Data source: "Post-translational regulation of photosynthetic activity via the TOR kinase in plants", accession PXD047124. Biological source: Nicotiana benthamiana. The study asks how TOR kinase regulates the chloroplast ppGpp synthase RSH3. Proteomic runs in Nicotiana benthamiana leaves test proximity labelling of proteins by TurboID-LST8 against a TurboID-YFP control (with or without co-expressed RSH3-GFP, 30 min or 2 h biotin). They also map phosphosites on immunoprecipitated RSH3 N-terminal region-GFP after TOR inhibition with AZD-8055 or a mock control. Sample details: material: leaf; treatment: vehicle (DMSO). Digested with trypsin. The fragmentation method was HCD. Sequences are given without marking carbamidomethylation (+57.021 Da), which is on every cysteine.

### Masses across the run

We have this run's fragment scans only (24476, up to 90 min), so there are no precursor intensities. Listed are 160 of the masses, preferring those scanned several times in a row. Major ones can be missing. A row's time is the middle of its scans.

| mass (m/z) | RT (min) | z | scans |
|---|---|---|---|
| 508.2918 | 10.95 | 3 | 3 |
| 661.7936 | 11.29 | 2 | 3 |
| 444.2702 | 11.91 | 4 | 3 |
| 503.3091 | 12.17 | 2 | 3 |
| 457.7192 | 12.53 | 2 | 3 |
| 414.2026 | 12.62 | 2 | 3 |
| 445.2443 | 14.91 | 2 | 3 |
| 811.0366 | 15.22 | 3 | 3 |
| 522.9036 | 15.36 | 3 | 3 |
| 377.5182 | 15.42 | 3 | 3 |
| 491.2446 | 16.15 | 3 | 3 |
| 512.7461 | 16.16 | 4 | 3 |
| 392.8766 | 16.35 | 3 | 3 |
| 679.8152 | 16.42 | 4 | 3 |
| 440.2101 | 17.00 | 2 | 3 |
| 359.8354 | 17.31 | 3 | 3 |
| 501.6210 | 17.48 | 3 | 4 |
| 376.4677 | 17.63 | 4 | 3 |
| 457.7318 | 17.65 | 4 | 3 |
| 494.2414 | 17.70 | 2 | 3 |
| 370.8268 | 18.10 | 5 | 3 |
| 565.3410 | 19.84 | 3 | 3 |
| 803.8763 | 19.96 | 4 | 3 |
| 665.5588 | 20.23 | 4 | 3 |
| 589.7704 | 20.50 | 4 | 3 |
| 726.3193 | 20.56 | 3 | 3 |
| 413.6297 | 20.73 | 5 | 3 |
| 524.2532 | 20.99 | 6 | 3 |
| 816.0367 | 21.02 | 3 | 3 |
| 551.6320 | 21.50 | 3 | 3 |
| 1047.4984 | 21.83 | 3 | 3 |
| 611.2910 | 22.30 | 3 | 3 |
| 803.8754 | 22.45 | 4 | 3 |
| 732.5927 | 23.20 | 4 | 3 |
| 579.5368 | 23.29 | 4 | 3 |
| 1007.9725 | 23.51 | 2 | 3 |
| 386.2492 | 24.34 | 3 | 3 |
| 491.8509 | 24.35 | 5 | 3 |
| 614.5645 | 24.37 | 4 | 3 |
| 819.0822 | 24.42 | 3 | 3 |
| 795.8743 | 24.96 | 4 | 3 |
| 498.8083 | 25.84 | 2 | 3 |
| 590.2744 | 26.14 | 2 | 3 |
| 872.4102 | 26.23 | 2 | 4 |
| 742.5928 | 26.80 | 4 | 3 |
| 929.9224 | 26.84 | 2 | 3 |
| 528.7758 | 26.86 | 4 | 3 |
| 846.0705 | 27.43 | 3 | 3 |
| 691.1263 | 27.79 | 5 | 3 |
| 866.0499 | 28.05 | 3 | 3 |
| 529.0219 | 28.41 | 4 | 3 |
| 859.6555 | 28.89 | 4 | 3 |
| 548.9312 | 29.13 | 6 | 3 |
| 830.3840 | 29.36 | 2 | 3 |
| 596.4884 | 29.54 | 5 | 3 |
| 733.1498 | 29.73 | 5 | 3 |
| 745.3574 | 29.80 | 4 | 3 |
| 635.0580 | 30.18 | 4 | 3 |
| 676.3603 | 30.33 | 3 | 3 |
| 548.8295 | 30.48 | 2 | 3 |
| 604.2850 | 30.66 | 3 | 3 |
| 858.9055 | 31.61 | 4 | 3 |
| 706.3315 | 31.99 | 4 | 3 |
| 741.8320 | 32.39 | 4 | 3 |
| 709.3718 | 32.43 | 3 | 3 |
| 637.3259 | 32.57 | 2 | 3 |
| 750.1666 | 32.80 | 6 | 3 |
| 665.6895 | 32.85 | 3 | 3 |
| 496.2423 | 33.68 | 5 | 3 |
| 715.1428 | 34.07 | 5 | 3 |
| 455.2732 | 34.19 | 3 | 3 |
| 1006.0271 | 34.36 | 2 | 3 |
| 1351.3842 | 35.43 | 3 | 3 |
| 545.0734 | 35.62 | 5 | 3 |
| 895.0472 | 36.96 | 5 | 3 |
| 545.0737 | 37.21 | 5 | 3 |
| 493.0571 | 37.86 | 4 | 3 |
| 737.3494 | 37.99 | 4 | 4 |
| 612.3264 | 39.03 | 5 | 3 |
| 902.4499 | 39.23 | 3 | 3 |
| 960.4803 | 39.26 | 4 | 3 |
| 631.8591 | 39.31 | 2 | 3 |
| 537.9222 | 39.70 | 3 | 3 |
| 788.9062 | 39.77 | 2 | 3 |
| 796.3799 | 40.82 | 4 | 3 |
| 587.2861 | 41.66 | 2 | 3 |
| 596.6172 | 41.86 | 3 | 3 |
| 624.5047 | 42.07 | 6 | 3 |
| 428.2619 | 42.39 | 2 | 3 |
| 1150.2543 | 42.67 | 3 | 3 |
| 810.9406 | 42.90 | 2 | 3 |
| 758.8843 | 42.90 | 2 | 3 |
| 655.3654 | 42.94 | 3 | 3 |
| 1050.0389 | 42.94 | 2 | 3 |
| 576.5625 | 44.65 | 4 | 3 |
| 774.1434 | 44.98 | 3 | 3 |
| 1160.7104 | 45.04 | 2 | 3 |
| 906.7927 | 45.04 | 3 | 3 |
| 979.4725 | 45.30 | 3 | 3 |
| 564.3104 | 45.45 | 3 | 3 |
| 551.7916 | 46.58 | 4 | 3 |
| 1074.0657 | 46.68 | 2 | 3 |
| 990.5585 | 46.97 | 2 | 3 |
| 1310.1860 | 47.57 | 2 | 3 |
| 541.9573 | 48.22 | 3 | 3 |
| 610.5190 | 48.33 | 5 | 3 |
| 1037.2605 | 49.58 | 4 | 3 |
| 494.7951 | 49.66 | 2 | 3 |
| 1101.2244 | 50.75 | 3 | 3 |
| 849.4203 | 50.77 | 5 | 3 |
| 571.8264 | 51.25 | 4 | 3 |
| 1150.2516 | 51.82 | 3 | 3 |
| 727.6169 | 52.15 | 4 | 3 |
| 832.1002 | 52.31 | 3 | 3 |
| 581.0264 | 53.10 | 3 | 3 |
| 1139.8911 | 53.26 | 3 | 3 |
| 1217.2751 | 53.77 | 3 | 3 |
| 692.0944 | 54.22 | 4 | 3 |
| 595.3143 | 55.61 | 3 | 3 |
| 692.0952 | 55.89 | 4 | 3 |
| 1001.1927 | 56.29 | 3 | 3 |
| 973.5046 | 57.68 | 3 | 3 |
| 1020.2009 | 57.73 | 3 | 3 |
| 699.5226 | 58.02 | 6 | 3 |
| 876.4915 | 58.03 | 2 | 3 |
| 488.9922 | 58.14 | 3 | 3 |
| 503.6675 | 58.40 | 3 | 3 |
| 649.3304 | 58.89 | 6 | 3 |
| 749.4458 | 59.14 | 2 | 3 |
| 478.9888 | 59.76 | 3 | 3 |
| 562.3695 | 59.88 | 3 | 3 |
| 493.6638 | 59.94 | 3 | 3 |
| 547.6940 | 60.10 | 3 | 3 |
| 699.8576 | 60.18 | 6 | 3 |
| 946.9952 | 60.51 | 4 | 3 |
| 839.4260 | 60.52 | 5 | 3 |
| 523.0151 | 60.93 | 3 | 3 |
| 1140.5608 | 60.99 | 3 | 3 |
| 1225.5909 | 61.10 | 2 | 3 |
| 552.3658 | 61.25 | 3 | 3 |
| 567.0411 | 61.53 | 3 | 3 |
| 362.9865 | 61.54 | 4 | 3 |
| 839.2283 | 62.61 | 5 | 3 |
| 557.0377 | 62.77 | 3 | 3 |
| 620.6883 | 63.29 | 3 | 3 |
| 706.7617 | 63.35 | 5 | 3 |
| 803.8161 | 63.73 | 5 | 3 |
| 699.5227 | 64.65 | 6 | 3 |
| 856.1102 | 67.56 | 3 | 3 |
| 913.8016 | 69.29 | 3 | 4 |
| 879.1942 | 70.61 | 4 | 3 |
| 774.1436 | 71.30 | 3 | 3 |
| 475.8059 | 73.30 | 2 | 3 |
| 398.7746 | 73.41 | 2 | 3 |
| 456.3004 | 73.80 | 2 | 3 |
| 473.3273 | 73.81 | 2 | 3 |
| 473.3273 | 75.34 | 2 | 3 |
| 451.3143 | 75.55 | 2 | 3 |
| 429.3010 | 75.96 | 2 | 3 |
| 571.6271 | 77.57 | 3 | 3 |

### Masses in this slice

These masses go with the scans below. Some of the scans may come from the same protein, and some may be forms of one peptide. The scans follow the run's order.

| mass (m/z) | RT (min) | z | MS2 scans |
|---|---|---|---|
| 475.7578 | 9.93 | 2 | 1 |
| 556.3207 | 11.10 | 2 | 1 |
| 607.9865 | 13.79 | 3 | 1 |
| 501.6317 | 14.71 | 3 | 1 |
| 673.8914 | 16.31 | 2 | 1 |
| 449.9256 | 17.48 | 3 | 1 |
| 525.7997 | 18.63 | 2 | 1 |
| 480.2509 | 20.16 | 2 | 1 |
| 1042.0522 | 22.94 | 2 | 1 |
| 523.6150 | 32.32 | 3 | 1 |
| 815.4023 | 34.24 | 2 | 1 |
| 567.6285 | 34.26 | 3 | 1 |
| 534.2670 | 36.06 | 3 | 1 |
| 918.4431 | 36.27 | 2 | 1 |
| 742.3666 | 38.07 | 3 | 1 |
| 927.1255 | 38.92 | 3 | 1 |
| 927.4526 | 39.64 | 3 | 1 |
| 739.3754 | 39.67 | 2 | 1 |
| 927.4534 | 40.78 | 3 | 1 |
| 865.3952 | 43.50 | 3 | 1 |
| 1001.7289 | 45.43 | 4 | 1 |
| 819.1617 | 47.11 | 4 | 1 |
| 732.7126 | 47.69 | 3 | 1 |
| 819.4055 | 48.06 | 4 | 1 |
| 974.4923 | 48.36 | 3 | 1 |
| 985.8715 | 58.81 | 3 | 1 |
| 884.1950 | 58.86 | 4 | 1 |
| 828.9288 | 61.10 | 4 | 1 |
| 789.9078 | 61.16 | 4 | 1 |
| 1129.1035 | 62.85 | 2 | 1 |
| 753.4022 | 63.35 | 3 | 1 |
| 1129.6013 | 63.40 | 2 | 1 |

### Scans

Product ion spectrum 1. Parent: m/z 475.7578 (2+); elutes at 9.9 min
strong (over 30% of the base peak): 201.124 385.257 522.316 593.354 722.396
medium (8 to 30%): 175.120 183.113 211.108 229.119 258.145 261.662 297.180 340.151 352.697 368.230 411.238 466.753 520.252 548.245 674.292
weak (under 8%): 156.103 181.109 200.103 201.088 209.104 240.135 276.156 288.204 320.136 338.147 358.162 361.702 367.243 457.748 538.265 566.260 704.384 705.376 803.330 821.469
Identified fragments: 175.120 (y(1) +R) | 288.204 (y(2) +I) | 385.257 (y(3) +P) | 522.316 (y(4) +H) | 261.662 (y(4)(2+)) | 593.354 (y(5) +A) | 297.180 (y(5)(2+)) | 722.396 (y(6) +E) | 361.702 (y(6)(2+)) | 821.469 (y(7) +V) | 411.238 (y(7)(2+)) | 229.119 (b(2) +EV) | 358.162 (b(3) +E) | 566.260 (b(5) +AH) | 368.230 (y(3)-17) | 704.384 (y(6)-18) | 705.376 (y(6)-17) | 352.697 (y(6)-18(2+)) | 211.108 (b(2)-18) | 340.151 (b(3)-18) | 548.245 (b(5)-18) | 201.124 (a(2)) | 538.265 (a(5)) | 466.753 (p-18(2+)) | 181.109 (int. AH-28) | 201.088 (int. EA) | 209.104 (int. AH) | 320.136 (int. EAH-18) | 338.147 (int. EAH)
Peptide call: EVEAHPIR, probability 99%
Protein: Elongation factor 2 (LOC104247157, A0A1U7YHJ7, Nicotiana sylvestris)

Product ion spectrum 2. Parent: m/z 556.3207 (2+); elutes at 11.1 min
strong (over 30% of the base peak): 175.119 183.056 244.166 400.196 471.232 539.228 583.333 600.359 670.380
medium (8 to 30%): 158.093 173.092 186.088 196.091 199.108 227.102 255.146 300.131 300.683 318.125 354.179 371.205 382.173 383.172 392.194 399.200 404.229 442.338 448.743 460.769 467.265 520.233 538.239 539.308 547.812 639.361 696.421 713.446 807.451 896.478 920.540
Identified fragments: 175.119 (y(1) +R) | 600.359 (y(5)) | 300.683 (y(5)(2+)) | 713.446 (y(6) +I) | 300.131 (b(4)) | 399.200 (b(5) +V) | 158.093 (y(1)-17) | 583.333 (y(5)-17) | 696.421 (y(6)-17) | 382.173 (b(5)-17) | 371.205 (a(5)) | 547.812 (p-17(2+))
Peptide call: GGGQVIPTARR, probability 90%
Protein: Elongation factor 2 (LOC104247157, A0A1U7YHJ7, Nicotiana sylvestris)

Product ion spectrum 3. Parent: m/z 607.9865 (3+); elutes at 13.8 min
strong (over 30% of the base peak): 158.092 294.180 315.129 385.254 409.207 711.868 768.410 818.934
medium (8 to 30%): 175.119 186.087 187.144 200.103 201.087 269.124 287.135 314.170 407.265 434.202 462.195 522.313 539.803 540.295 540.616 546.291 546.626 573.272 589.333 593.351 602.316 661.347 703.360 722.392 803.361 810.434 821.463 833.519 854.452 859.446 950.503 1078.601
Compared with scan 1, the neutral mass is about 871.44 Da heavier. Shared peaks include that scan's y(1), y(3), y(4), y(5), y(6) and y(7).
Identified fragments: 175.119 (y(1) +R) | 385.254 (y(3) +PI) | 522.313 (y(4) +H) | 593.351 (y(5) +A) | 722.392 (y(6) +E) | 821.463 (y(7) +V) | 950.503 (y(8) +E) | 1078.601 (y(9) +K) | 539.803 (y(9)(2+)) | 661.347 (y(11)(2+) +NE) | 711.868 (y(12)(2+) +T) | 768.410 (y(13)(2+) +L) | 818.934 (y(14)(2+) +T) | 546.291 (y(14)(3+)) | 854.452 (y(15)(2+) +A) | 186.087 (b(2) +NA) | 287.135 (b(3) +T) | 703.360 (y(12)-17(2+)) | 269.124 (b(3)-18) | 158.092 (a(2)) | 201.087 (int. EA) | 546.626 (y(14)(3+) M+1)
Peptide call: NATLTNEKEVEAHPIR, probability 99%
Protein: Elongation factor 2 (LOC104247157, A0A1U7YHJ7, Nicotiana sylvestris)

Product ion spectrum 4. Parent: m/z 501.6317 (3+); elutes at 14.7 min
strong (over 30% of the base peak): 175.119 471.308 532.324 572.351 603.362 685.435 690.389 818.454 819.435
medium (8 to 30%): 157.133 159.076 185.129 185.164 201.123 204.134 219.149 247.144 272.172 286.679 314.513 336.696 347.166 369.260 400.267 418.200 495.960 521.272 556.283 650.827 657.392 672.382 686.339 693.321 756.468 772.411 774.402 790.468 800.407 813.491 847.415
Identified fragments: 175.119 (y(1) +R) | 272.172 (y(2) +P) | 400.267 (y(3) +K) | 471.308 (y(4) +A) | 572.351 (y(5) +T) | 286.679 (y(5)(2+)) | 685.435 (y(6) +L) | 813.491 (y(7) +Q) | 369.260 (b(3) +RVI) | 532.324 (b(4) +Y) | 603.362 (b(5) +A) | 690.389 (b(6) +S) | 818.454 (b(7) +Q) | 672.382 (b(6)-18) | 336.696 (b(6)-18(2+)) | 495.960 (p-17(3+)) | 159.076 (int. AS)
Peptide call: RVIYASQLTAKPR, probability 99%
Protein: Elongation factor 2 (LOC104247157, A0A1U7YHJ7, Nicotiana sylvestris)

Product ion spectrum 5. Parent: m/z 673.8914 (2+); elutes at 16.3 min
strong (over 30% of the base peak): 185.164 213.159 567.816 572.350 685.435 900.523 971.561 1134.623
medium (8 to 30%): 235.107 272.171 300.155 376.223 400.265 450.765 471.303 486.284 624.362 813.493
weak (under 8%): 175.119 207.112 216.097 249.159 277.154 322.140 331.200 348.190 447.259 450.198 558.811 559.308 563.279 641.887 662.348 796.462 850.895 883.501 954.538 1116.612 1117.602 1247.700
Compared with scan 4, the neutral mass is about 156.11 Da lighter. Recurring here: that scan's y(1), y(2), y(3), y(4), y(5), y(6) and y(7). Shifted by that mass: scan 4's b(3) to 213.159 (b(2) here), b(4) to 376.223 (b(3) here), b(5) to 447.259 (b(4) here), b(7) to 662.348 (b(6) here).
Identified fragments: 175.119 (y(1) +R) | 272.171 (y(2) +P) | 400.265 (y(3) +K) | 471.303 (y(4) +A) | 572.350 (y(5) +T) | 685.435 (y(6) +L) | 813.493 (y(7) +Q) | 900.523 (y(8) +S) | 450.765 (y(8)(2+)) | 971.561 (y(9) +A) | 486.284 (y(9)(2+)) | 1134.623 (y(10) +Y) | 567.816 (y(10)(2+)) | 1247.700 (y(11) +I) | 624.362 (y(11)(2+)) | 213.159 (b(2) +VI) | 376.223 (b(3) +Y) | 447.259 (b(4) +A) | 662.348 (b(6) +SQ) | 796.462 (y(7)-17) | 883.501 (y(8)-17) | 954.538 (y(9)-17) | 1116.612 (y(10)-18) | 1117.602 (y(10)-17) | 558.811 (y(10)-18(2+)) | 559.308 (y(10)-17(2+)) | 185.164 (a(2)) | 207.112 (int. YA-28) | 216.097 (int. SQ) | 235.107 (int. YA) | 249.159 (int. IY-28) | 277.154 (int. IY) | 322.140 (int. YAS) | 348.190 (int. IYA) | 450.198 (int. YASQ)
Peptide call: VIYASQLTAKPR, probability 99%
Protein: Elongation factor 2 (LOC104247157, A0A1U7YHJ7, Nicotiana sylvestris)

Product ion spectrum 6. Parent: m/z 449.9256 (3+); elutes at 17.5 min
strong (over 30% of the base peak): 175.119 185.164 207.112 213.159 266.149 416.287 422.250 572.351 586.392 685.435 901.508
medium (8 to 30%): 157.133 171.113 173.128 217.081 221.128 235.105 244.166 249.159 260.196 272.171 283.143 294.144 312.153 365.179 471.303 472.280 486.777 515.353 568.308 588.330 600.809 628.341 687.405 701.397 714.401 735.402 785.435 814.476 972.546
Against scan 5, this peptide measures about 0.99 Da heavier. Shared peaks include that scan's b(2), y(1), y(2), y(4), y(5) and y(6). Shifted by that mass, divided by the ion's charge: that scan's y(7) to 814.476, y(8) to 901.508, y(9) to 972.546, y(9)(2+) to 486.777, y(10)(2+) to 568.308.
Identified fragments: 175.119 (y(1) +R) | 272.171 (y(2) +P) | 471.303 (y(4) +AK) | 572.351 (y(5) +T) | 685.435 (y(6) +L) | 814.476 (y(7) +Q[Deamidated]) | 901.508 (y(8) +S) | 972.546 (y(9) +A) | 486.777 (y(9)(2+)) | 568.308 (y(10)(2+) +Y) | 213.159 (b(2) +VI) | 185.164 (a(2)) | 207.112 (int. YA-28) | 217.081 (int. SQ[Deamidated]) | 235.105 (int. YA)
Peptide call: VIYASQ[Deamidated]LTAKPR, probability 99%
Protein: Elongation factor 2 (LOC104247157, A0A1U7YHJ7, Nicotiana sylvestris)

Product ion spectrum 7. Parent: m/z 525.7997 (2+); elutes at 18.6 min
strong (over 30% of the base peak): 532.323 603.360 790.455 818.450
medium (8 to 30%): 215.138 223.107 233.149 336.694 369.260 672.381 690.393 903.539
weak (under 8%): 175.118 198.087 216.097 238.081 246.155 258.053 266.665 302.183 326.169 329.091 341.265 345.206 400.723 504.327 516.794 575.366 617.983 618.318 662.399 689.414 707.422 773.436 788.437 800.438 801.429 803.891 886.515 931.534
Relative to scan 4, this peptide measures about 452.29 Da lighter. Recurring here: scan 4's b(3), b(4), b(5), b(6) and b(7). Moved by the same mass: that scan's y(6) to 233.149 (y(2) here).
Identified fragments: 233.149 (y(2) +LT) | 369.260 (b(3) +RVI) | 532.323 (b(4) +Y) | 266.665 (b(4)(2+)) | 603.360 (b(5) +A) | 302.183 (b(5)(2+)) | 690.393 (b(6) +S) | 818.450 (b(7) +Q) | 931.534 (b(8) +L) | 215.138 (y(2)-18) | 672.381 (b(6)-18) | 336.694 (b(6)-18(2+)) | 800.438 (b(7)-18) | 801.429 (b(7)-17) | 400.723 (b(7)-18(2+)) | 341.265 (a(3)) | 504.327 (a(4)) | 575.366 (a(5)) | 662.399 (a(6)) | 790.455 (a(7)) | 903.539 (a(8)) | 516.794 (p-18(2+)) | 198.087 (int. SQ-18) | 216.097 (int. SQ)
Peptide call: RVIYASQLT, probability 99%
Protein: Elongation factor 2 (LOC104247157, A0A1U7YHJ7, Nicotiana sylvestris)

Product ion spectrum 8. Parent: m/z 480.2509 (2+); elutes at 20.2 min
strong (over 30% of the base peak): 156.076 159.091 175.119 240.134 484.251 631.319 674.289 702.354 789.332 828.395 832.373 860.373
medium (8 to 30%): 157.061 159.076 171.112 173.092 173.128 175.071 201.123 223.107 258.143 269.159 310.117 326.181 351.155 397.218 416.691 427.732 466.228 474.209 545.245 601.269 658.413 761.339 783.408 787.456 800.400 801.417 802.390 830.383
Identified fragments: 156.076 (y(1) +H) | 269.159 (y(2) +L) | 326.181 (y(3) +G) | 397.218 (y(4) +A) | 484.251 (y(5) +S) | 631.319 (y(6) +F) | 702.354 (y(7) +A) | 801.417 (y(8) +V) | 159.076 (b(2) +GT) | 258.143 (b(3) +V) | 783.408 (y(8)-18) | 240.134 (b(3)-18) | 171.112 (int. VA) | 173.128 (int. TV-28) | 201.123 (int. TV)
Peptide call: GTVAFSAGLH, probability 99%
Protein: Elongation factor 2 (LOC104247157, A0A1U7YHJ7, Nicotiana sylvestris)

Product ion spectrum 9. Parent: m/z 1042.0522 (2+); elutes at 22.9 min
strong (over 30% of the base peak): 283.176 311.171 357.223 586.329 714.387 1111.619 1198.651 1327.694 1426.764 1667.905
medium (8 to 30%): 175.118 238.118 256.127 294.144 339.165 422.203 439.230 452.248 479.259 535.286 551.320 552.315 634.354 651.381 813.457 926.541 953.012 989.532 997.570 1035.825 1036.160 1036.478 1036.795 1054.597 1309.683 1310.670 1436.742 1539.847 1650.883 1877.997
Identified fragments: no ion series assigned
Peptide call: no reliable match

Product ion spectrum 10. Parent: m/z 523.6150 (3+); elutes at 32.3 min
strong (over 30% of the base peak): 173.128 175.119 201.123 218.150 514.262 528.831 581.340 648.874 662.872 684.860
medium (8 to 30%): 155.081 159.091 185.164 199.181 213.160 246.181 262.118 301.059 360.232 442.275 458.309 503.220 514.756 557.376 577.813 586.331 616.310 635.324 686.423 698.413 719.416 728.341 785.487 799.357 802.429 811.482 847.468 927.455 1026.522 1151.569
Identified fragments: 218.150 (y(2) +AK) | 799.357 (y(7)) | 927.455 (y(8) +K) | 1026.522 (y(9) +V) | 577.813 (y(10)(2+) +K) | 635.324 (y(11)(2+) +D) | 684.860 (y(12)(2+) +V) | 201.123 (b(2) +TV) | 173.128 (a(2))
Peptide call: TVVDKVKDFFGDAK, probability 99%
Protein: Uncharacterized protein LOC104229142 (LOC104229142, A0A1U7X0P0, Nicotiana sylvestris)

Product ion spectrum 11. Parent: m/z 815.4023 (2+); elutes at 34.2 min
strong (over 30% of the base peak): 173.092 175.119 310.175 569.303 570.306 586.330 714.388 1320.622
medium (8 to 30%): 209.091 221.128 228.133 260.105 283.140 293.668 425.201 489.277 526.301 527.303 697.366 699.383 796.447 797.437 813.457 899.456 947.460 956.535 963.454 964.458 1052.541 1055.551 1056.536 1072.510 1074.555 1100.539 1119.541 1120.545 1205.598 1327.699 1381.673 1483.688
Identified fragments: 310.175 (y(2) +YK) | 425.201 (y(3) +D) | 1381.673 (y(11)) | 1074.555 (b(9)) | 1205.598 (b(10) +M) | 1320.622 (b(11) +D) | 1483.688 (b(12) +Y) | 1056.536 (b(9)-18) | 221.128 (a(2))
Peptide call: FTAEELRNIMDYK, probability 99%
Protein: Elongation factor 2 (LOC104247157, A0A1U7YHJ7, Nicotiana sylvestris)

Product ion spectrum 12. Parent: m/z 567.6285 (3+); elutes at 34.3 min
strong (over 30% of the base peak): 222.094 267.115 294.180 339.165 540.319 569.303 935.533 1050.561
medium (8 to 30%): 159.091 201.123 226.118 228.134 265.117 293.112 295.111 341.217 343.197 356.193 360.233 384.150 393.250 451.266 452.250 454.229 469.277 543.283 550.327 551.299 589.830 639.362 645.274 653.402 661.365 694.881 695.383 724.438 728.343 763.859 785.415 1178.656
Identified fragments: 294.180 (y(2) +FK) | 393.250 (y(3) +V) | 540.319 (y(4) +F) | 653.402 (y(5) +I) | 724.438 (y(6) +A) | 935.533 (y(8) +PN) | 1050.561 (y(9) +D) | 1178.656 (y(10) +K) | 589.830 (y(10)(2+)) | 639.362 (y(11)(2+) +V) | 785.415 (y(13)(2+) +YE) | 295.111 (b(2) +MY) | 694.881 (y(12)-18(2+)) | 267.115 (a(2)) | 265.117 (int. YE-28) | 293.112 (int. YE) | 343.197 (int. VKD) | 695.383 (y(12)-18(2+) M+1)
Peptide call: MYEVKDPNAIFVFK, probability 99%
Protein: 40S ribosomal protein S24 (LOC104237075, A0A1U7XRC3, Nicotiana sylvestris)

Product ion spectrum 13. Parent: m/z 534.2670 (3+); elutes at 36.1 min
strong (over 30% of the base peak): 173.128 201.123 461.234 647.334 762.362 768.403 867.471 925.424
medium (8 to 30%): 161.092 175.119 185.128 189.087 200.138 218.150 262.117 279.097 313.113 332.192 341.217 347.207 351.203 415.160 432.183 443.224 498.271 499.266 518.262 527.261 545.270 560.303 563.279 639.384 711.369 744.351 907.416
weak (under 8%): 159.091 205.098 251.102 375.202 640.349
Identified fragments: 218.150 (y(2) +AK) | 332.192 (y(3) +N) | 461.234 (y(4) +E) | 560.303 (y(5) +V) | 647.334 (y(6) +S) | 762.362 (y(7) +D) | 925.424 (y(8) +Y) | 189.087 (b(2) +ST) | 563.279 (b(6)) | 200.138 (y(2)-18) | 201.123 (y(2)-17) | 443.224 (y(4)-18) | 744.351 (y(7)-18) | 907.416 (y(8)-18) | 432.183 (b(5)-18) | 545.270 (b(6)-18) | 161.092 (a(2)) | 205.098 (int. GF) | 251.102 (int. YD-28) | 262.117 (int. GFG) | 279.097 (int. YD) | 375.202 (int. GFGL)
Peptide call: STGFGLIYDSVENAK, probability 99%
Protein: 40S ribosomal protein S24 (LOC104237075, A0A1U7XRC3, Nicotiana sylvestris)

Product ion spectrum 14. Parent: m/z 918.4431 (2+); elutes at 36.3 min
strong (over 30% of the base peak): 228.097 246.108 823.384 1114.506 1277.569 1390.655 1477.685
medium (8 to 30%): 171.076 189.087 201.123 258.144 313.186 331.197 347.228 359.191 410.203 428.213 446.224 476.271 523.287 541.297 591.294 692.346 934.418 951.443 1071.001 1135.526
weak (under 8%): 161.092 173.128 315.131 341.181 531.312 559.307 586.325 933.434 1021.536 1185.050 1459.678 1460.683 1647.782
Identified fragments: 347.228 (y(3) +SLK) | 476.271 (y(4) +E) | 591.294 (y(5) +D) | 692.346 (y(6) +T) | 823.384 (y(7) +M) | 951.443 (y(8) +Q) | 1114.506 (y(9) +Y) | 1277.569 (y(10) +Y) | 1390.655 (y(11) +L) | 1477.685 (y(12) +S) | 1647.782 (y(14) +GI) | 189.087 (b(2) +ST) | 246.108 (b(3) +G) | 359.191 (b(4) +I) | 446.224 (b(5) +S) | 559.307 (b(6) +L) | 933.434 (y(8)-18) | 934.418 (y(8)-17) | 1459.678 (y(12)-18) | 171.076 (b(2)-18) | 228.097 (b(3)-18) | 341.181 (b(4)-18) | 428.213 (b(5)-18) | 541.297 (b(6)-18) | 161.092 (a(2)) | 331.197 (a(4)) | 531.312 (a(6)) | 173.128 (int. IS-28) | 201.123 (int. IS) | 258.144 (int. GIS) | 1460.683 (y(12)-18 M+1)
Peptide call: STGISLYYQMTDESLK, probability 99%
Protein: Elongation factor 2 (LOC104247157, A0A1U7YHJ7, Nicotiana sylvestris)

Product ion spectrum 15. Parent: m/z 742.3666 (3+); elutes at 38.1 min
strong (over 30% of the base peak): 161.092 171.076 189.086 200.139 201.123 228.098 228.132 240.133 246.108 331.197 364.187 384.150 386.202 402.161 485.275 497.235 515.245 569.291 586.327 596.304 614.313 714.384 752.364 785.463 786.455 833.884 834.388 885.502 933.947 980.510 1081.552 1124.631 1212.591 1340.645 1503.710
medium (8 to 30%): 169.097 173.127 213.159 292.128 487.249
Against scan 14, this peptide measures about 389.21 Da heavier. Shared peaks include that scan's b(2) and b(3). Moved by the same mass: scan 14's y(5) to 980.510 (y(8) here), y(6) to 1081.552 (y(9) here), y(7) to 1212.591 (y(10) here), y(8) to 1340.645 (y(11) here), y(9) to 1503.710 (y(12) here).
Identified fragments: 980.510 (y(8)) | 1081.552 (y(9) +T) | 1212.591 (y(10) +M) | 1340.645 (y(11) +Q) | 1503.710 (y(12) +Y) | 752.364 (y(12)(2+)) | 833.884 (y(13)(2+) +Y) | 933.947 (y(15)(2+) +SL) | 189.086 (b(2) +ST) | 246.108 (b(3) +G) | 171.076 (b(2)-18) | 228.098 (b(3)-18) | 161.092 (a(2)) | 364.187 (int. SLY) | 834.388 (y(13)(2+) M+1)
Peptide call: STGISLYYQMTDESLKNFK, probability 99%
Protein: Elongation factor 2 (LOC104247157, A0A1U7YHJ7, Nicotiana sylvestris)

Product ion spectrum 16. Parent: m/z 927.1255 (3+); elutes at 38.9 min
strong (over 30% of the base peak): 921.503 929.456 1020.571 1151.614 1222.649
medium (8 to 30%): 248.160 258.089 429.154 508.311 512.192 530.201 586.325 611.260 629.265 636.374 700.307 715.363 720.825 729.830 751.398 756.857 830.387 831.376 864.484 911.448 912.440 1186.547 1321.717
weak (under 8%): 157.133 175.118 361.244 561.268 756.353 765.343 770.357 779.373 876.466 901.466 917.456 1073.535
Identified fragments: 248.160 (y(2) +TK) | 361.244 (y(3) +I) | 508.311 (y(4) +F) | 636.374 (y(5) +Q) | 751.398 (y(6) +D) | 864.484 (y(7) +L) | 921.503 (y(8) +G) | 1020.571 (y(9) +V) | 1151.614 (y(10) +M) | 1222.649 (y(11) +A) | 1321.717 (y(12) +V) | 715.363 (b(6)) | 830.387 (b(7) +D) | 929.456 (b(8) +V) | 1186.547 (b(10) +PC) | 729.830 (b(13)(2+) +GNT) | 911.448 (b(8)-18) | 720.825 (b(13)-18(2+)) | 770.357 (b(14)-18(2+)) | 901.466 (a(8)) | 258.089 (int. PC) | 429.154 (int. PCGN) | 530.201 (int. PCGNT)
Peptide call: KQETVEDVPCGNTVAMVGLDQFITK, probability 99%
Protein: Elongation factor 2 (LOC104247157, A0A1U7YHJ7, Nicotiana sylvestris)

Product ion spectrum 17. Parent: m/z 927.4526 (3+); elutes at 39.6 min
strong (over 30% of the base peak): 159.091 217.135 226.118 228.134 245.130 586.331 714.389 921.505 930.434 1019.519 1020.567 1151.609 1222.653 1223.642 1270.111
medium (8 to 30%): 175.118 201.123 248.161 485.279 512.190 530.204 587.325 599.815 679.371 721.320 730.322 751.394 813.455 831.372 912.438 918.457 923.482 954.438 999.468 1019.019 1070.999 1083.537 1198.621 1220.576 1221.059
Compared with scan 16, this peptide measures about 0.98 Da heavier. Recurring here: scan 16's y(2), y(6), y(8), y(9), y(10) and y(11). Shifted by that mass, divided by the ion's charge: scan 16's b(7) to 831.372, b(8) to 930.434, b(13)(2+) to 730.322.
Identified fragments: 248.161 (y(2) +TK) | 751.394 (y(6)) | 921.505 (y(8) +GL) | 1020.567 (y(9) +V) | 1151.609 (y(10) +M) | 1222.653 (y(11) +A) | 831.372 (b(7)) | 930.434 (b(8) +V) | 730.322 (b(13)(2+)) | 912.438 (b(8)-18) | 721.320 (b(13)-18(2+)) | 530.204 (int. PCGNT)
Peptide call: KQ[Deamidated]ETVEDVPCGNTVAMVGLDQFITK, probability 80%; another sequence or form, probability 20%
Protein: Elongation factor 2 (LOC104247157, A0A1U7YHJ7, Nicotiana sylvestris), if the peptide is right

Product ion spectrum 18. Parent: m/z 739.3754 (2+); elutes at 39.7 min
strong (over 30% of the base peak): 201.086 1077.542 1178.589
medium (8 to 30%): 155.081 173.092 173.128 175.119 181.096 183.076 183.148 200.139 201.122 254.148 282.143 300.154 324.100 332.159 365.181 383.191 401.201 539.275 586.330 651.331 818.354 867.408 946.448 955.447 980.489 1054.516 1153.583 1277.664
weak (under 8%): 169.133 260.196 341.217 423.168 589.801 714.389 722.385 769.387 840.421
Identified fragments: 260.196 (y(2) +KL) | 651.331 (y(5) +FED) | 867.408 (y(7) +SE) | 980.489 (y(8) +L) | 1077.542 (y(9) +P) | 539.275 (y(9)(2+)) | 1178.589 (y(10) +T) | 589.801 (y(10)(2+)) | 1277.664 (y(11) +V) | 201.086 (b(2) +Q[Deamidated]A) | 300.154 (b(3) +V) | 401.201 (b(4) +T) | 183.076 (b(2)-18) | 282.143 (b(3)-18) | 383.191 (b(4)-18) | 173.092 (a(2)) | 173.128 (int. VT-28) | 201.122 (int. VT)
Peptide call: Q[Deamidated]AVTPLSEFEDKL, probability 98%
Protein: Elongation factor 2 (LOC104247157, A0A1U7YHJ7, Nicotiana sylvestris)

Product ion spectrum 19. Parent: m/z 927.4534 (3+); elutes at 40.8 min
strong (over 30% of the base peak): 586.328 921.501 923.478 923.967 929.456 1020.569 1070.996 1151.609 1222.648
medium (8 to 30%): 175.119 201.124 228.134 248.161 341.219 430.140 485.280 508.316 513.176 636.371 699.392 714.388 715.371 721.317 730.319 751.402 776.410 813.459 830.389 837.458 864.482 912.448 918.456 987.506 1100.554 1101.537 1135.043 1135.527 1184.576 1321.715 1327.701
Compared with scan 16, this peptide measures about 0.98 Da heavier. Recurring here: that scan's y(5), y(6), y(7), y(8), y(9), y(10), y(11) and y(12). Moved by the same mass, divided by the ion's charge: that scan's b(13)(2+) to 730.319.
Identified fragments: 248.161 (y(2) +TK) | 508.316 (y(4) +FI) | 636.371 (y(5) +Q) | 751.402 (y(6) +D) | 864.482 (y(7) +L) | 921.501 (y(8) +G) | 1020.569 (y(9) +V) | 1151.609 (y(10) +M) | 1222.648 (y(11) +A) | 1321.715 (y(12) +V) | 715.371 (b(6)) | 830.389 (b(7) +D) | 929.456 (b(8) +V) | 730.319 (b(13)(2+)) | 721.317 (b(13)-18(2+)) | 201.124 (int. TV) | 430.140 (int. PCGN[Deamidated])
Peptide call: KQETVEDVPCGN[Deamidated]TVAMVGLDQFITK, probability 90%
Protein: Elongation factor 2 (LOC104247157, A0A1U7YHJ7, Nicotiana sylvestris)

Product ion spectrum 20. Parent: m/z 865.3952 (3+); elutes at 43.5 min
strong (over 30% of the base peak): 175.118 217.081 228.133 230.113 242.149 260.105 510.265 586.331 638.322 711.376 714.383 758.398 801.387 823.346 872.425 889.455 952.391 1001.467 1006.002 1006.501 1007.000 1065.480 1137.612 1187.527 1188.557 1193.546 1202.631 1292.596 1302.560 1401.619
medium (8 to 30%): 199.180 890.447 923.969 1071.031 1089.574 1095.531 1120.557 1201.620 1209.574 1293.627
Identified fragments: 175.118 (y(1) +R) | 510.265 (y(4) +TFS) | 638.322 (y(5) +Q) | 801.387 (y(6) +Y) | 872.425 (y(7) +A) | 1001.467 (y(8) +E) | 1187.527 (y(10) +GE) | 1302.560 (y(11) +D) | 1401.619 (y(12) +V) | 823.346 (b(6)) | 952.391 (b(7) +E) | 1065.480 (b(8) +L) | 1193.546 (b(9) +Q) | 1292.596 (b(10) +V) | 228.133 (int. QV) | 230.113 (int. QT) | 242.149 (int. LQ)
Peptide call: MDRCFLELQVDGEEAYQTFSR, probability 99%
Protein: Elongation factor 2 (LOC104247157, A0A1U7YHJ7, Nicotiana sylvestris)

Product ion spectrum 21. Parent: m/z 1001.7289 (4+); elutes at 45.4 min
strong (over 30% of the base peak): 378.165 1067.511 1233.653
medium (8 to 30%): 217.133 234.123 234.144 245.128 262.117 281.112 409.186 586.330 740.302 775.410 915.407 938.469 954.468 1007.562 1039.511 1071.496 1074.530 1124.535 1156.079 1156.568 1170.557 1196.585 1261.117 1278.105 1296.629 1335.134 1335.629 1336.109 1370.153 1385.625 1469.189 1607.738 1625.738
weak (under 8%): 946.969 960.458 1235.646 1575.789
Identified fragments: 234.144 (y(2) +SK) | 1007.562 (y(9)) | 1233.653 (y(11) +PE) | 1074.530 (y(19)(2+)) | 1335.134 (y(23)(2+)) | 960.458 (y(25)(3+) +PL) | 775.410 (b(6)) | 938.469 (b(7) +Y) | 1067.511 (b(8) +E) | 1124.535 (b(9) +G) | 1385.625 (b(23)(2+)) | 1335.629 (y(23)(2+) M+1)
Peptide call: YRVENLYEGPLDDQYANAIRNCDPEGPLMLYVSK selected as M+1, probability 60%; YRVENLYEGPLDDQ[Deamidated]YANAIRNCDPEGPLMLYVSK, probability 10%; YRVENLYEGPLDDQYANAIRN[Deamidated]CDPEGPLMLYVSK, probability 10%; another sequence or form, probability 20%
Protein: Elongation factor 2 (LOC104247157, A0A1U7YHJ7, Nicotiana sylvestris)

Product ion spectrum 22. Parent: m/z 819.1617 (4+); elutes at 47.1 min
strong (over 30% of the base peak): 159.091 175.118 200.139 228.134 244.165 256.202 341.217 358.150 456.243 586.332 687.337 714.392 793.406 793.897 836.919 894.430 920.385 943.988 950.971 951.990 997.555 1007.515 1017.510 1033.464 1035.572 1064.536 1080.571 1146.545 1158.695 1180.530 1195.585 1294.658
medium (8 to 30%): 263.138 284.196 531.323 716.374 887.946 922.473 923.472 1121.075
Identified fragments: 175.118 (y(1) +R) | 531.323 (y(5)) | 1080.571 (y(10)) | 1195.585 (y(11) +D) | 1294.658 (y(12) +V) | 793.406 (y(15)(2+) +PGH) | 836.919 (y(16)(2+) +S) | 894.430 (y(17)(2+) +D) | 950.971 (y(18)(2+) +I) | 1007.515 (y(19)(2+) +L) | 1064.536 (y(20)(2+) +N) | 1121.075 (y(21)(2+) +I) | 920.385 (b(8)) | 1033.464 (b(9) +L) | 1146.545 (b(10) +I) | 687.337 (b(12)(2+) +NL) | 200.139 (int. IN-28) | 228.134 (int. IN) | 341.217 (int. LIN) | 456.243 (int. NLID)
Peptide call: GERNGNEYLINLIDSPGHVDFSSEVTAALR, probability 90%
Protein: Elongation factor 2 (LOC104247157, A0A1U7YHJ7, Nicotiana sylvestris)

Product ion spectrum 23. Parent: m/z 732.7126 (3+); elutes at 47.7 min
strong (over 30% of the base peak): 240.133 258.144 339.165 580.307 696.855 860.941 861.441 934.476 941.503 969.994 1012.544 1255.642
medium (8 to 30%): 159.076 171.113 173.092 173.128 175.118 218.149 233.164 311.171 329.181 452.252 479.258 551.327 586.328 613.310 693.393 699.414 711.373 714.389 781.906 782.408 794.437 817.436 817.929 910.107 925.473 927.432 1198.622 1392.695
Relative to scan 8, the neutral mass is about 1236.63 Da heavier. Shared peaks include scan 8's b(2) and b(3). Moved by the same mass: scan 8's y(1) to 1392.695 (y(12) here).
Identified fragments: 218.149 (y(2) +AK) | 479.258 (y(4) +NF) | 240.133 (y(4)(2+)) | 580.307 (y(5) +T) | 693.393 (y(6) +L) | 794.437 (y(7) +T) | 941.503 (y(8) +F) | 1012.544 (y(9) +A) | 1198.622 (y(10) +W) | 1392.695 (y(12) +HG) | 696.855 (y(12)(2+)) | 781.906 (y(14)(2+) +GL) | 860.941 (y(16)(2+) +SA) | 934.476 (y(17)(2+) +F) | 969.994 (y(18)(2+) +A) | 159.076 (b(2) +GT) | 258.144 (b(3) +V) | 329.181 (b(4) +A) | 925.473 (y(17)-18(2+)) | 311.171 (b(4)-18) | 171.113 (int. VA) | 782.408 (y(14)(2+) M+1) | 861.441 (y(16)(2+) M+1)
Peptide call: GTVAFSAGLHGWAFTLTNFAK, probability 99%
Protein: Elongation factor 2 (LOC104247157, A0A1U7YHJ7, Nicotiana sylvestris)

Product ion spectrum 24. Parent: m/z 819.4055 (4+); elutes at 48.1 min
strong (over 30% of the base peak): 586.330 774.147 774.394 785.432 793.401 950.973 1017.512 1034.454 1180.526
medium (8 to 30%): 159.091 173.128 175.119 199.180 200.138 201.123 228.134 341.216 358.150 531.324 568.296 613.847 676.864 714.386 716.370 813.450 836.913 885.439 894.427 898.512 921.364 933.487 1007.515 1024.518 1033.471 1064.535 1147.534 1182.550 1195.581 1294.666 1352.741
Relative to scan 22, the neutral mass is about 0.98 Da heavier. Shared peaks include scan 22's y(11), y(12), y(15)(2+), y(16)(2+), y(17)(2+), y(18)(2+), y(19)(2+) and y(20)(2+). Shifted by that mass: that scan's b(8) to 921.364, b(9) to 1034.454, b(10) to 1147.534.
Identified fragments: 175.119 (y(1) +R) | 531.324 (y(5)) | 933.487 (y(9)) | 1195.581 (y(11) +DF) | 1294.666 (y(12) +V) | 716.370 (y(13)(2+) +H) | 793.401 (y(15)(2+) +PG) | 836.913 (y(16)(2+) +S) | 894.427 (y(17)(2+) +D) | 950.973 (y(18)(2+) +I) | 1007.515 (y(19)(2+) +L) | 1064.535 (y(20)(2+) +N) | 921.364 (b(8)) | 1034.454 (b(9) +L) | 1147.534 (b(10) +I) | 341.216 (int. LIN)
Peptide call: GERN[Deamidated]GNEYLINLIDSPGHVDFSSEVTAALR, probability 70%; GERNGN[Deamidated]EYLINLIDSPGHVDFSSEVTAALR, probability 15%; another sequence or form, probability 15%
Protein: Elongation factor 2 (LOC104247157, A0A1U7YHJ7, Nicotiana sylvestris), if the peptide is right

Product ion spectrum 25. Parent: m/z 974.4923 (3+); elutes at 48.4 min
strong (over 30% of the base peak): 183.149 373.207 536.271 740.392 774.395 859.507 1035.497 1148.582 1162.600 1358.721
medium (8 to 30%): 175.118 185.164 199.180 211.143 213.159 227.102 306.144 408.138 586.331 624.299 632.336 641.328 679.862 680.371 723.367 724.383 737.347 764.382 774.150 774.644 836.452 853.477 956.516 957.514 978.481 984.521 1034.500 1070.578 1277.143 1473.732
Identified fragments: 373.207 (y(3) +PEK) | 536.271 (y(4) +Y) | 764.382 (y(6) +Q[Deamidated]V) | 978.481 (y(8) +DV) | 1035.497 (y(9) +G) | 1148.582 (y(10) +L) | 1358.721 (y(12) +PL) | 679.862 (y(12)(2+)) | 213.159 (b(2) +VI) | 641.328 (b(6)) | 740.392 (b(7) +V) | 853.477 (b(8) +I) | 984.521 (b(9) +M) | 624.299 (b(6)-17) | 723.367 (b(7)-17) | 836.452 (b(8)-17) | 185.164 (a(2)) | 956.516 (a(9)) | 183.149 (int. PL-28) | 211.143 (int. PL) | 227.102 (int. PE) | 408.138 (int. YED) | 957.514 (a(9) M+1)
Peptide call: VIENANVIMATYEDPLLGDVQ[Deamidated]VYPEK, probability 95%
Protein: Elongation factor 2 (LOC104247157, A0A1U7YHJ7, Nicotiana sylvestris)

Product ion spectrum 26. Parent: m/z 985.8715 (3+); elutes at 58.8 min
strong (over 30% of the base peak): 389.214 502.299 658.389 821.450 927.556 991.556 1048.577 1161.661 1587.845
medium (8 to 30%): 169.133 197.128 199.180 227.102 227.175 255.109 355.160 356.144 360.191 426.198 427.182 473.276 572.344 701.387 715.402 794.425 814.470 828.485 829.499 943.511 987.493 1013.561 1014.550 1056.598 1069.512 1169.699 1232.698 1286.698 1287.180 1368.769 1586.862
Identified fragments: 389.214 (y(3) +NQK) | 502.299 (y(4) +L) | 658.389 (y(6) +GV) | 821.450 (y(7) +Y) | 991.556 (y(9) +GI) | 1048.577 (y(10) +G) | 1161.661 (y(11) +L) | 1232.698 (y(12) +A) | 1587.845 (y(15) +PEQ[Deamidated]) | 794.425 (y(15)(2+)) | 227.175 (b(2) +LL) | 715.402 (b(6)) | 828.485 (b(7) +L) | 927.556 (b(8) +V) | 1056.598 (b(9) +E) | 1368.769 (b(12) +IQA) | 199.180 (a(2)) | 169.133 (int. PV-28) | 197.128 (int. PV) | 227.102 (int. EP) | 356.144 (int. PEQ[Deamidated]) | 360.191 (int. PVY) | 426.198 (int. QAPE) | 427.182 (int. APEQ[Deamidated]) | 473.276 (int. PVYL) | 572.344 (int. PVYLV) | 701.387 (int. PVYLVE)
Peptide call: LLEPVYLVEIQAPEQ[Deamidated]ALGGIYGVLNQK, probability 90%
Protein: Elongation factor 2 (LOC104247157, A0A1U7YHJ7, Nicotiana sylvestris)

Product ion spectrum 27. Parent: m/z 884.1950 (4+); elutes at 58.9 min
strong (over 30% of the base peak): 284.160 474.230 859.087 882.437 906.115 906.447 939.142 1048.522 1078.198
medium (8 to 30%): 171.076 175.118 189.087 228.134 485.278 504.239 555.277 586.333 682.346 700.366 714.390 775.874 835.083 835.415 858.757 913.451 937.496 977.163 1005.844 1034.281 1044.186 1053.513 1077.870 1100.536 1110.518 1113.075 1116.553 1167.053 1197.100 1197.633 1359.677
Identified fragments: 175.118 (y(1) +R) | 504.239 (y(4) +EAE) | 474.230 (y(8)(2+)) | 1110.518 (y(20)(2+)) | 1167.053 (y(21)(2+) +I) | 835.083 (y(23)(3+) +GI) | 858.757 (y(24)(3+) +A) | 882.437 (y(25)(3+) +A) | 906.115 (y(26)(3+) +A) | 939.142 (y(27)(3+) +V) | 1005.844 (y(29)(3+) +SL) | 1044.186 (y(30)(3+) +D) | 1077.870 (y(31)(3+) +T) | 189.087 (b(2) +ST) | 171.076 (b(2)-18) | 284.160 (b(3)-18) | 228.134 (int. VAG) | 835.415 (y(23)(3+) M+1) | 859.087 (y(24)(3+) M+1) | 906.447 (y(26)(3+) M+1) | 1078.198 (y(31)(3+) M+1)
Peptide call: STLTDSLVAAAGIIAQEVAGDVRMTDTRADEAER selected as M+1, probability 90%
Protein: Elongation factor 2 (LOC104247157, A0A1U7YHJ7, Nicotiana sylvestris)

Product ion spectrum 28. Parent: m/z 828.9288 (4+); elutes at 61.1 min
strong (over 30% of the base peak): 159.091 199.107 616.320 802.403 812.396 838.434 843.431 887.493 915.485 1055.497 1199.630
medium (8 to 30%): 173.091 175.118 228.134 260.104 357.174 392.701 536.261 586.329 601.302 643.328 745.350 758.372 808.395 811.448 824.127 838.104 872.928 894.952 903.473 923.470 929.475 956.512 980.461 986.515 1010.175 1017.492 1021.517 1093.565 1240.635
Identified fragments: 175.118 (y(1) +R) | 843.431 (y(8)) | 956.512 (y(9) +L) | 1093.565 (y(10) +H) | 1240.635 (y(11) +F) | 808.395 (y(14)(2+) +MMI) | 872.928 (y(15)(2+) +E) | 929.475 (y(16)(2+) +L) | 1021.517 (y(18)(2+) +AL) | 1199.630 (y(22)(2+)) | 616.320 (b(5)) | 802.403 (b(6) +W) | 915.485 (b(7) +L) | 392.701 (b(6)-18(2+)) | 887.493 (a(7)) | 173.091 (int. TA) | 260.104 (int. MQ) | 357.174 (int. PAST) | 159.091 (imm(W))
Peptide call: RVMQTWLPASTALLEMMIFHLPSPSTAQR, probability 90%
Protein: Elongation factor 2 (LOC104247157, A0A1U7YHJ7, Nicotiana sylvestris)

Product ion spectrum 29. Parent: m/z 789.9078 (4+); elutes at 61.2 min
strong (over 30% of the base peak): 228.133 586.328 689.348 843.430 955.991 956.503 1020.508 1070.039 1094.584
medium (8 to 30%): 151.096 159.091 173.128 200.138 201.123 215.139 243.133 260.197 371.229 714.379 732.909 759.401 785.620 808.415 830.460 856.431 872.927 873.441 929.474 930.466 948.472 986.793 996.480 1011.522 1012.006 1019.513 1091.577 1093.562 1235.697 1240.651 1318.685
Compared with scan 28, the neutral mass is about 156.08 Da lighter. Shared peaks include scan 28's y(8), y(9), y(10), y(11), y(15)(2+) and y(16)(2+). Moved by the same mass: that scan's b(7) to 759.401 (b(6) here).
Identified fragments: 843.430 (y(8)) | 956.503 (y(9) +L) | 1093.562 (y(10) +H) | 1240.651 (y(11) +F) | 808.415 (y(14)(2+) +MMI) | 872.927 (y(15)(2+) +E) | 929.474 (y(16)(2+) +L) | 759.401 (b(6)) | 856.431 (b(7) +P) | 996.480 (b(9)-18) | 159.091 (imm(W))
Peptide call: VMQTWLPASTALLEMMIFHLPSPSTAQR, probability 90%
Protein: Elongation factor 2 (LOC104247157, A0A1U7YHJ7, Nicotiana sylvestris)

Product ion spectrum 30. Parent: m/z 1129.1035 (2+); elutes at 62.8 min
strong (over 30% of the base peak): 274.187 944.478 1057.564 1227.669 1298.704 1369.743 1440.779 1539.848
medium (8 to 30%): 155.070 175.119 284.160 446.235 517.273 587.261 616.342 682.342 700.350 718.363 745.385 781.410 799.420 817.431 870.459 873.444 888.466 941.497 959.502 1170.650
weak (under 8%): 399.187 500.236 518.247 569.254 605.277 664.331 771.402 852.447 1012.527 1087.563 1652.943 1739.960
Identified fragments: 175.119 (y(1) +R) | 274.187 (y(2) +V) | 446.235 (y(4) +GD) | 517.273 (y(5) +A) | 616.342 (y(6) +V) | 745.385 (y(7) +E) | 873.444 (y(8) +Q) | 944.478 (y(9) +A) | 1057.564 (y(10) +I) | 1170.650 (y(11) +I) | 1227.669 (y(12) +G) | 1298.704 (y(13) +A) | 1369.743 (y(14) +A) | 1440.779 (y(15) +A) | 1539.848 (y(16) +V) | 1652.943 (y(17) +L) | 1739.960 (y(18) +S) | 518.247 (b(5)) | 605.277 (b(6) +S) | 718.363 (b(7) +L) | 817.431 (b(8) +V) | 888.466 (b(9) +A) | 959.502 (b(10) +A) | 1087.563 (b(12) +AG) | 284.160 (b(3)-18) | 500.236 (b(5)-18) | 587.261 (b(6)-18) | 700.350 (b(7)-18) | 799.420 (b(8)-18) | 870.459 (b(9)-18) | 941.497 (b(10)-18) | 1012.527 (b(11)-18)
Peptide call: STLTDSLVAAAGIIAQEVAGDVR, probability 99%
Protein: Elongation factor 2 (LOC104247157, A0A1U7YHJ7, Nicotiana sylvestris)

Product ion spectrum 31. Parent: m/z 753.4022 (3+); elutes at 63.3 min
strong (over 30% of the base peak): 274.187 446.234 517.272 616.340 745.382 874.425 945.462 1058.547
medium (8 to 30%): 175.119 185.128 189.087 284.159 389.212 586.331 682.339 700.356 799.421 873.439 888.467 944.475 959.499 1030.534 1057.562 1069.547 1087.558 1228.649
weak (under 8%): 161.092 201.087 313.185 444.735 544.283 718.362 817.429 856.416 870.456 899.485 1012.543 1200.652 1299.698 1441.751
Relative to scan 30, the neutral mass is about 0.99 Da heavier. The peaks in common include that scan's b(10), b(12), y(1), y(2), y(4), y(5), y(6) and y(7). Moved by the same mass: that scan's y(8) to 874.425, y(9) to 945.462, y(10) to 1058.547, y(12) to 1228.649, y(13) to 1299.698.
Identified fragments: 175.119 (y(1) +R) | 274.187 (y(2) +V) | 389.212 (y(3) +D) | 446.234 (y(4) +G) | 517.272 (y(5) +A) | 616.340 (y(6) +V) | 745.382 (y(7) +E) | 874.425 (y(8) +Q[Deamidated]) | 945.462 (y(9) +A) | 1058.547 (y(10) +I) | 1228.649 (y(12) +GI) | 1299.698 (y(13) +A) | 1441.751 (y(15) +AA) | 189.087 (b(2) +ST) | 718.362 (b(7)) | 817.429 (b(8) +V) | 888.467 (b(9) +A) | 959.499 (b(10) +A) | 1030.534 (b(11) +A) | 1087.558 (b(12) +G) | 1200.652 (b(13) +I) | 856.416 (y(8)-18) | 284.159 (b(3)-18) | 700.356 (b(7)-18) | 799.421 (b(8)-18) | 870.456 (b(9)-18) | 1069.547 (b(12)-18) | 161.092 (a(2)) | 185.128 (int. IA) | 201.087 (int. AQ[Deamidated]) | 313.185 (int. VAAA)
Peptide call: STLTDSLVAAAGIIAQ[Deamidated]EVAGDVR, probability 99%
Protein: Elongation factor 2 (LOC104247157, A0A1U7YHJ7, Nicotiana sylvestris)

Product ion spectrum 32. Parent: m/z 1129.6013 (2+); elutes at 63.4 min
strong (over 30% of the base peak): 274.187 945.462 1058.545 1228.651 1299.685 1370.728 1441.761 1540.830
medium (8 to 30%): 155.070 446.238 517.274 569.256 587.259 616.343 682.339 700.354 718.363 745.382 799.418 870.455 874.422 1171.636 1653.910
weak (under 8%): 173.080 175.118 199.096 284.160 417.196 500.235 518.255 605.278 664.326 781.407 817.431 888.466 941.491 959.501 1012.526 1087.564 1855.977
Same neutral mass as scan 31, at another charge and at about the same time. Recurring here: that scan's y(6), y(7), y(8), y(9), y(10), y(12), y(13) and y(15).
Identified fragments: 175.118 (y(1) +R) | 274.187 (y(2) +V) | 446.238 (y(4) +GD) | 517.274 (y(5) +A) | 616.343 (y(6) +V) | 745.382 (y(7) +E) | 874.422 (y(8) +Q[Deamidated]) | 945.462 (y(9) +A) | 1058.545 (y(10) +I) | 1171.636 (y(11) +I) | 1228.651 (y(12) +G) | 1299.685 (y(13) +A) | 1370.728 (y(14) +A) | 1441.761 (y(15) +A) | 1540.830 (y(16) +V) | 1653.910 (y(17) +L) | 1855.977 (y(19) +DS) | 605.278 (b(6)) | 718.363 (b(7) +L) | 817.431 (b(8) +V) | 888.466 (b(9) +A) | 959.501 (b(10) +A) | 1087.564 (b(12) +AG) | 284.160 (b(3)-18) | 500.235 (b(5)-18) | 587.259 (b(6)-18) | 700.354 (b(7)-18) | 799.418 (b(8)-18) | 870.455 (b(9)-18) | 941.491 (b(10)-18) | 1012.526 (b(11)-18) | 417.196 (int. LTDS)
Peptide call: STLTDSLVAAAGIIAQ[Deamidated]EVAGDVR, probability 99%
Protein: Elongation factor 2 (LOC104247157, A0A1U7YHJ7, Nicotiana sylvestris)

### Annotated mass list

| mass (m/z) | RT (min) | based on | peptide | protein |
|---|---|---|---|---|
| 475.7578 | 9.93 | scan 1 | EVEAHPIR | Elongation factor 2 (A0A1U7YHJ7) |
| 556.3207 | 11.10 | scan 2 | GGGQVIPTARR | Elongation factor 2 (A0A1U7YHJ7) |
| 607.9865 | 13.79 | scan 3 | NATLTNEKEVEAHPIR | Elongation factor 2 (A0A1U7YHJ7) |
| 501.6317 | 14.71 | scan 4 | RVIYASQLTAKPR | Elongation factor 2 (A0A1U7YHJ7) |
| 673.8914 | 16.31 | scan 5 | VIYASQLTAKPR | Elongation factor 2 (A0A1U7YHJ7) |
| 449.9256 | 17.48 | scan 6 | VIYASQ[Deamidated]LTAKPR | Elongation factor 2 (A0A1U7YHJ7) |
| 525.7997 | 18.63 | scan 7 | RVIYASQLT | Elongation factor 2 (A0A1U7YHJ7) |
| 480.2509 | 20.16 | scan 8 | GTVAFSAGLH | Elongation factor 2 (A0A1U7YHJ7) |
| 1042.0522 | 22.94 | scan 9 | unlabelled | - |
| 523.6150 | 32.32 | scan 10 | TVVDKVKDFFGDAK | Uncharacterized protein LOC104229142 (A0A1U7X0P0) |
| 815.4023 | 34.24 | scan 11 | FTAEELRNIMDYK | Elongation factor 2 (A0A1U7YHJ7) |
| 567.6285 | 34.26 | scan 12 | MYEVKDPNAIFVFK | 40S ribosomal protein S24 (A0A1U7XRC3) |
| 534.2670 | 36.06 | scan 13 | STGFGLIYDSVENAK | 40S ribosomal protein S24 (A0A1U7XRC3) |
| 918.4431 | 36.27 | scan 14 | STGISLYYQMTDESLK | Elongation factor 2 (A0A1U7YHJ7) |
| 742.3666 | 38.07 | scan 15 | STGISLYYQMTDESLKNFK | Elongation factor 2 (A0A1U7YHJ7) |
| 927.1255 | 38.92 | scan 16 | KQETVEDVPCGNTVAMVGLDQFITK | Elongation factor 2 (A0A1U7YHJ7) |
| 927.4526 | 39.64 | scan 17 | KQ[Deamidated]ETVEDVPCGNTVAMVGLDQFITK (uncertain) | Elongation factor 2 (A0A1U7YHJ7), if the peptide is right |
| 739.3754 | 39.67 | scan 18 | Q[Deamidated]AVTPLSEFEDKL | Elongation factor 2 (A0A1U7YHJ7) |
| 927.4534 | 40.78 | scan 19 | KQETVEDVPCGN[Deamidated]TVAMVGLDQFITK | Elongation factor 2 (A0A1U7YHJ7) |
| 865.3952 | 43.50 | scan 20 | MDRCFLELQVDGEEAYQTFSR | Elongation factor 2 (A0A1U7YHJ7) |
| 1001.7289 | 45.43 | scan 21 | YRVENLYEGPLDDQYANAIRNCDPEGPLMLYVSK selected as M+1 (modification uncertain) | Elongation factor 2 (A0A1U7YHJ7) |
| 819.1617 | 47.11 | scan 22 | GERNGNEYLINLIDSPGHVDFSSEVTAALR | Elongation factor 2 (A0A1U7YHJ7) |
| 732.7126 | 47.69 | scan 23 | GTVAFSAGLHGWAFTLTNFAK | Elongation factor 2 (A0A1U7YHJ7) |
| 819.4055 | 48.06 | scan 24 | GERN[Deamidated]GNEYLINLIDSPGHVDFSSEVTAALR (uncertain) | Elongation factor 2 (A0A1U7YHJ7), if the peptide is right |
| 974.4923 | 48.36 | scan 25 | VIENANVIMATYEDPLLGDVQ[Deamidated]VYPEK | Elongation factor 2 (A0A1U7YHJ7) |
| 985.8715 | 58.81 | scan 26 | LLEPVYLVEIQAPEQ[Deamidated]ALGGIYGVLNQK | Elongation factor 2 (A0A1U7YHJ7) |
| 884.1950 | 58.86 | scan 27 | STLTDSLVAAAGIIAQEVAGDVRMTDTRADEAER selected as M+1 | Elongation factor 2 (A0A1U7YHJ7) |
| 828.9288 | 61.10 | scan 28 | RVMQTWLPASTALLEMMIFHLPSPSTAQR | Elongation factor 2 (A0A1U7YHJ7) |
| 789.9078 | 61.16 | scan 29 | VMQTWLPASTALLEMMIFHLPSPSTAQR | Elongation factor 2 (A0A1U7YHJ7) |
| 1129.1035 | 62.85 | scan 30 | STLTDSLVAAAGIIAQEVAGDVR | Elongation factor 2 (A0A1U7YHJ7) |
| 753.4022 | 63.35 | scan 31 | STLTDSLVAAAGIIAQ[Deamidated]EVAGDVR | Elongation factor 2 (A0A1U7YHJ7) |
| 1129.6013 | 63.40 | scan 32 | STLTDSLVAAAGIIAQ[Deamidated]EVAGDVR | Elongation factor 2 (A0A1U7YHJ7) |

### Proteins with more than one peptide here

- Scans 1, 2, 3, 4, 5, 6, 7, 8, 11, 14, 15, 16, 18, 19, 20, 21, 22, 23, 25, 26, 27, 28, 29, 30, 31 and 32: 22 peptides of Elongation factor 2 (LOC104247157, A0A1U7YHJ7, Nicotiana sylvestris). These scans cover residues 4-16, 33-66, 72-120, 160-227, 320-382, 439-479, 702-751 and 838-850 of its 850 residues. Scans 17 and 24 may belong here too.
- Scans 12 and 13: 2 peptides of 40S ribosomal protein S24 (LOC104237075, A0A1U7XRC3, Nicotiana sylvestris). These scans cover residues 48-61 and 71-85 of its 133 residues.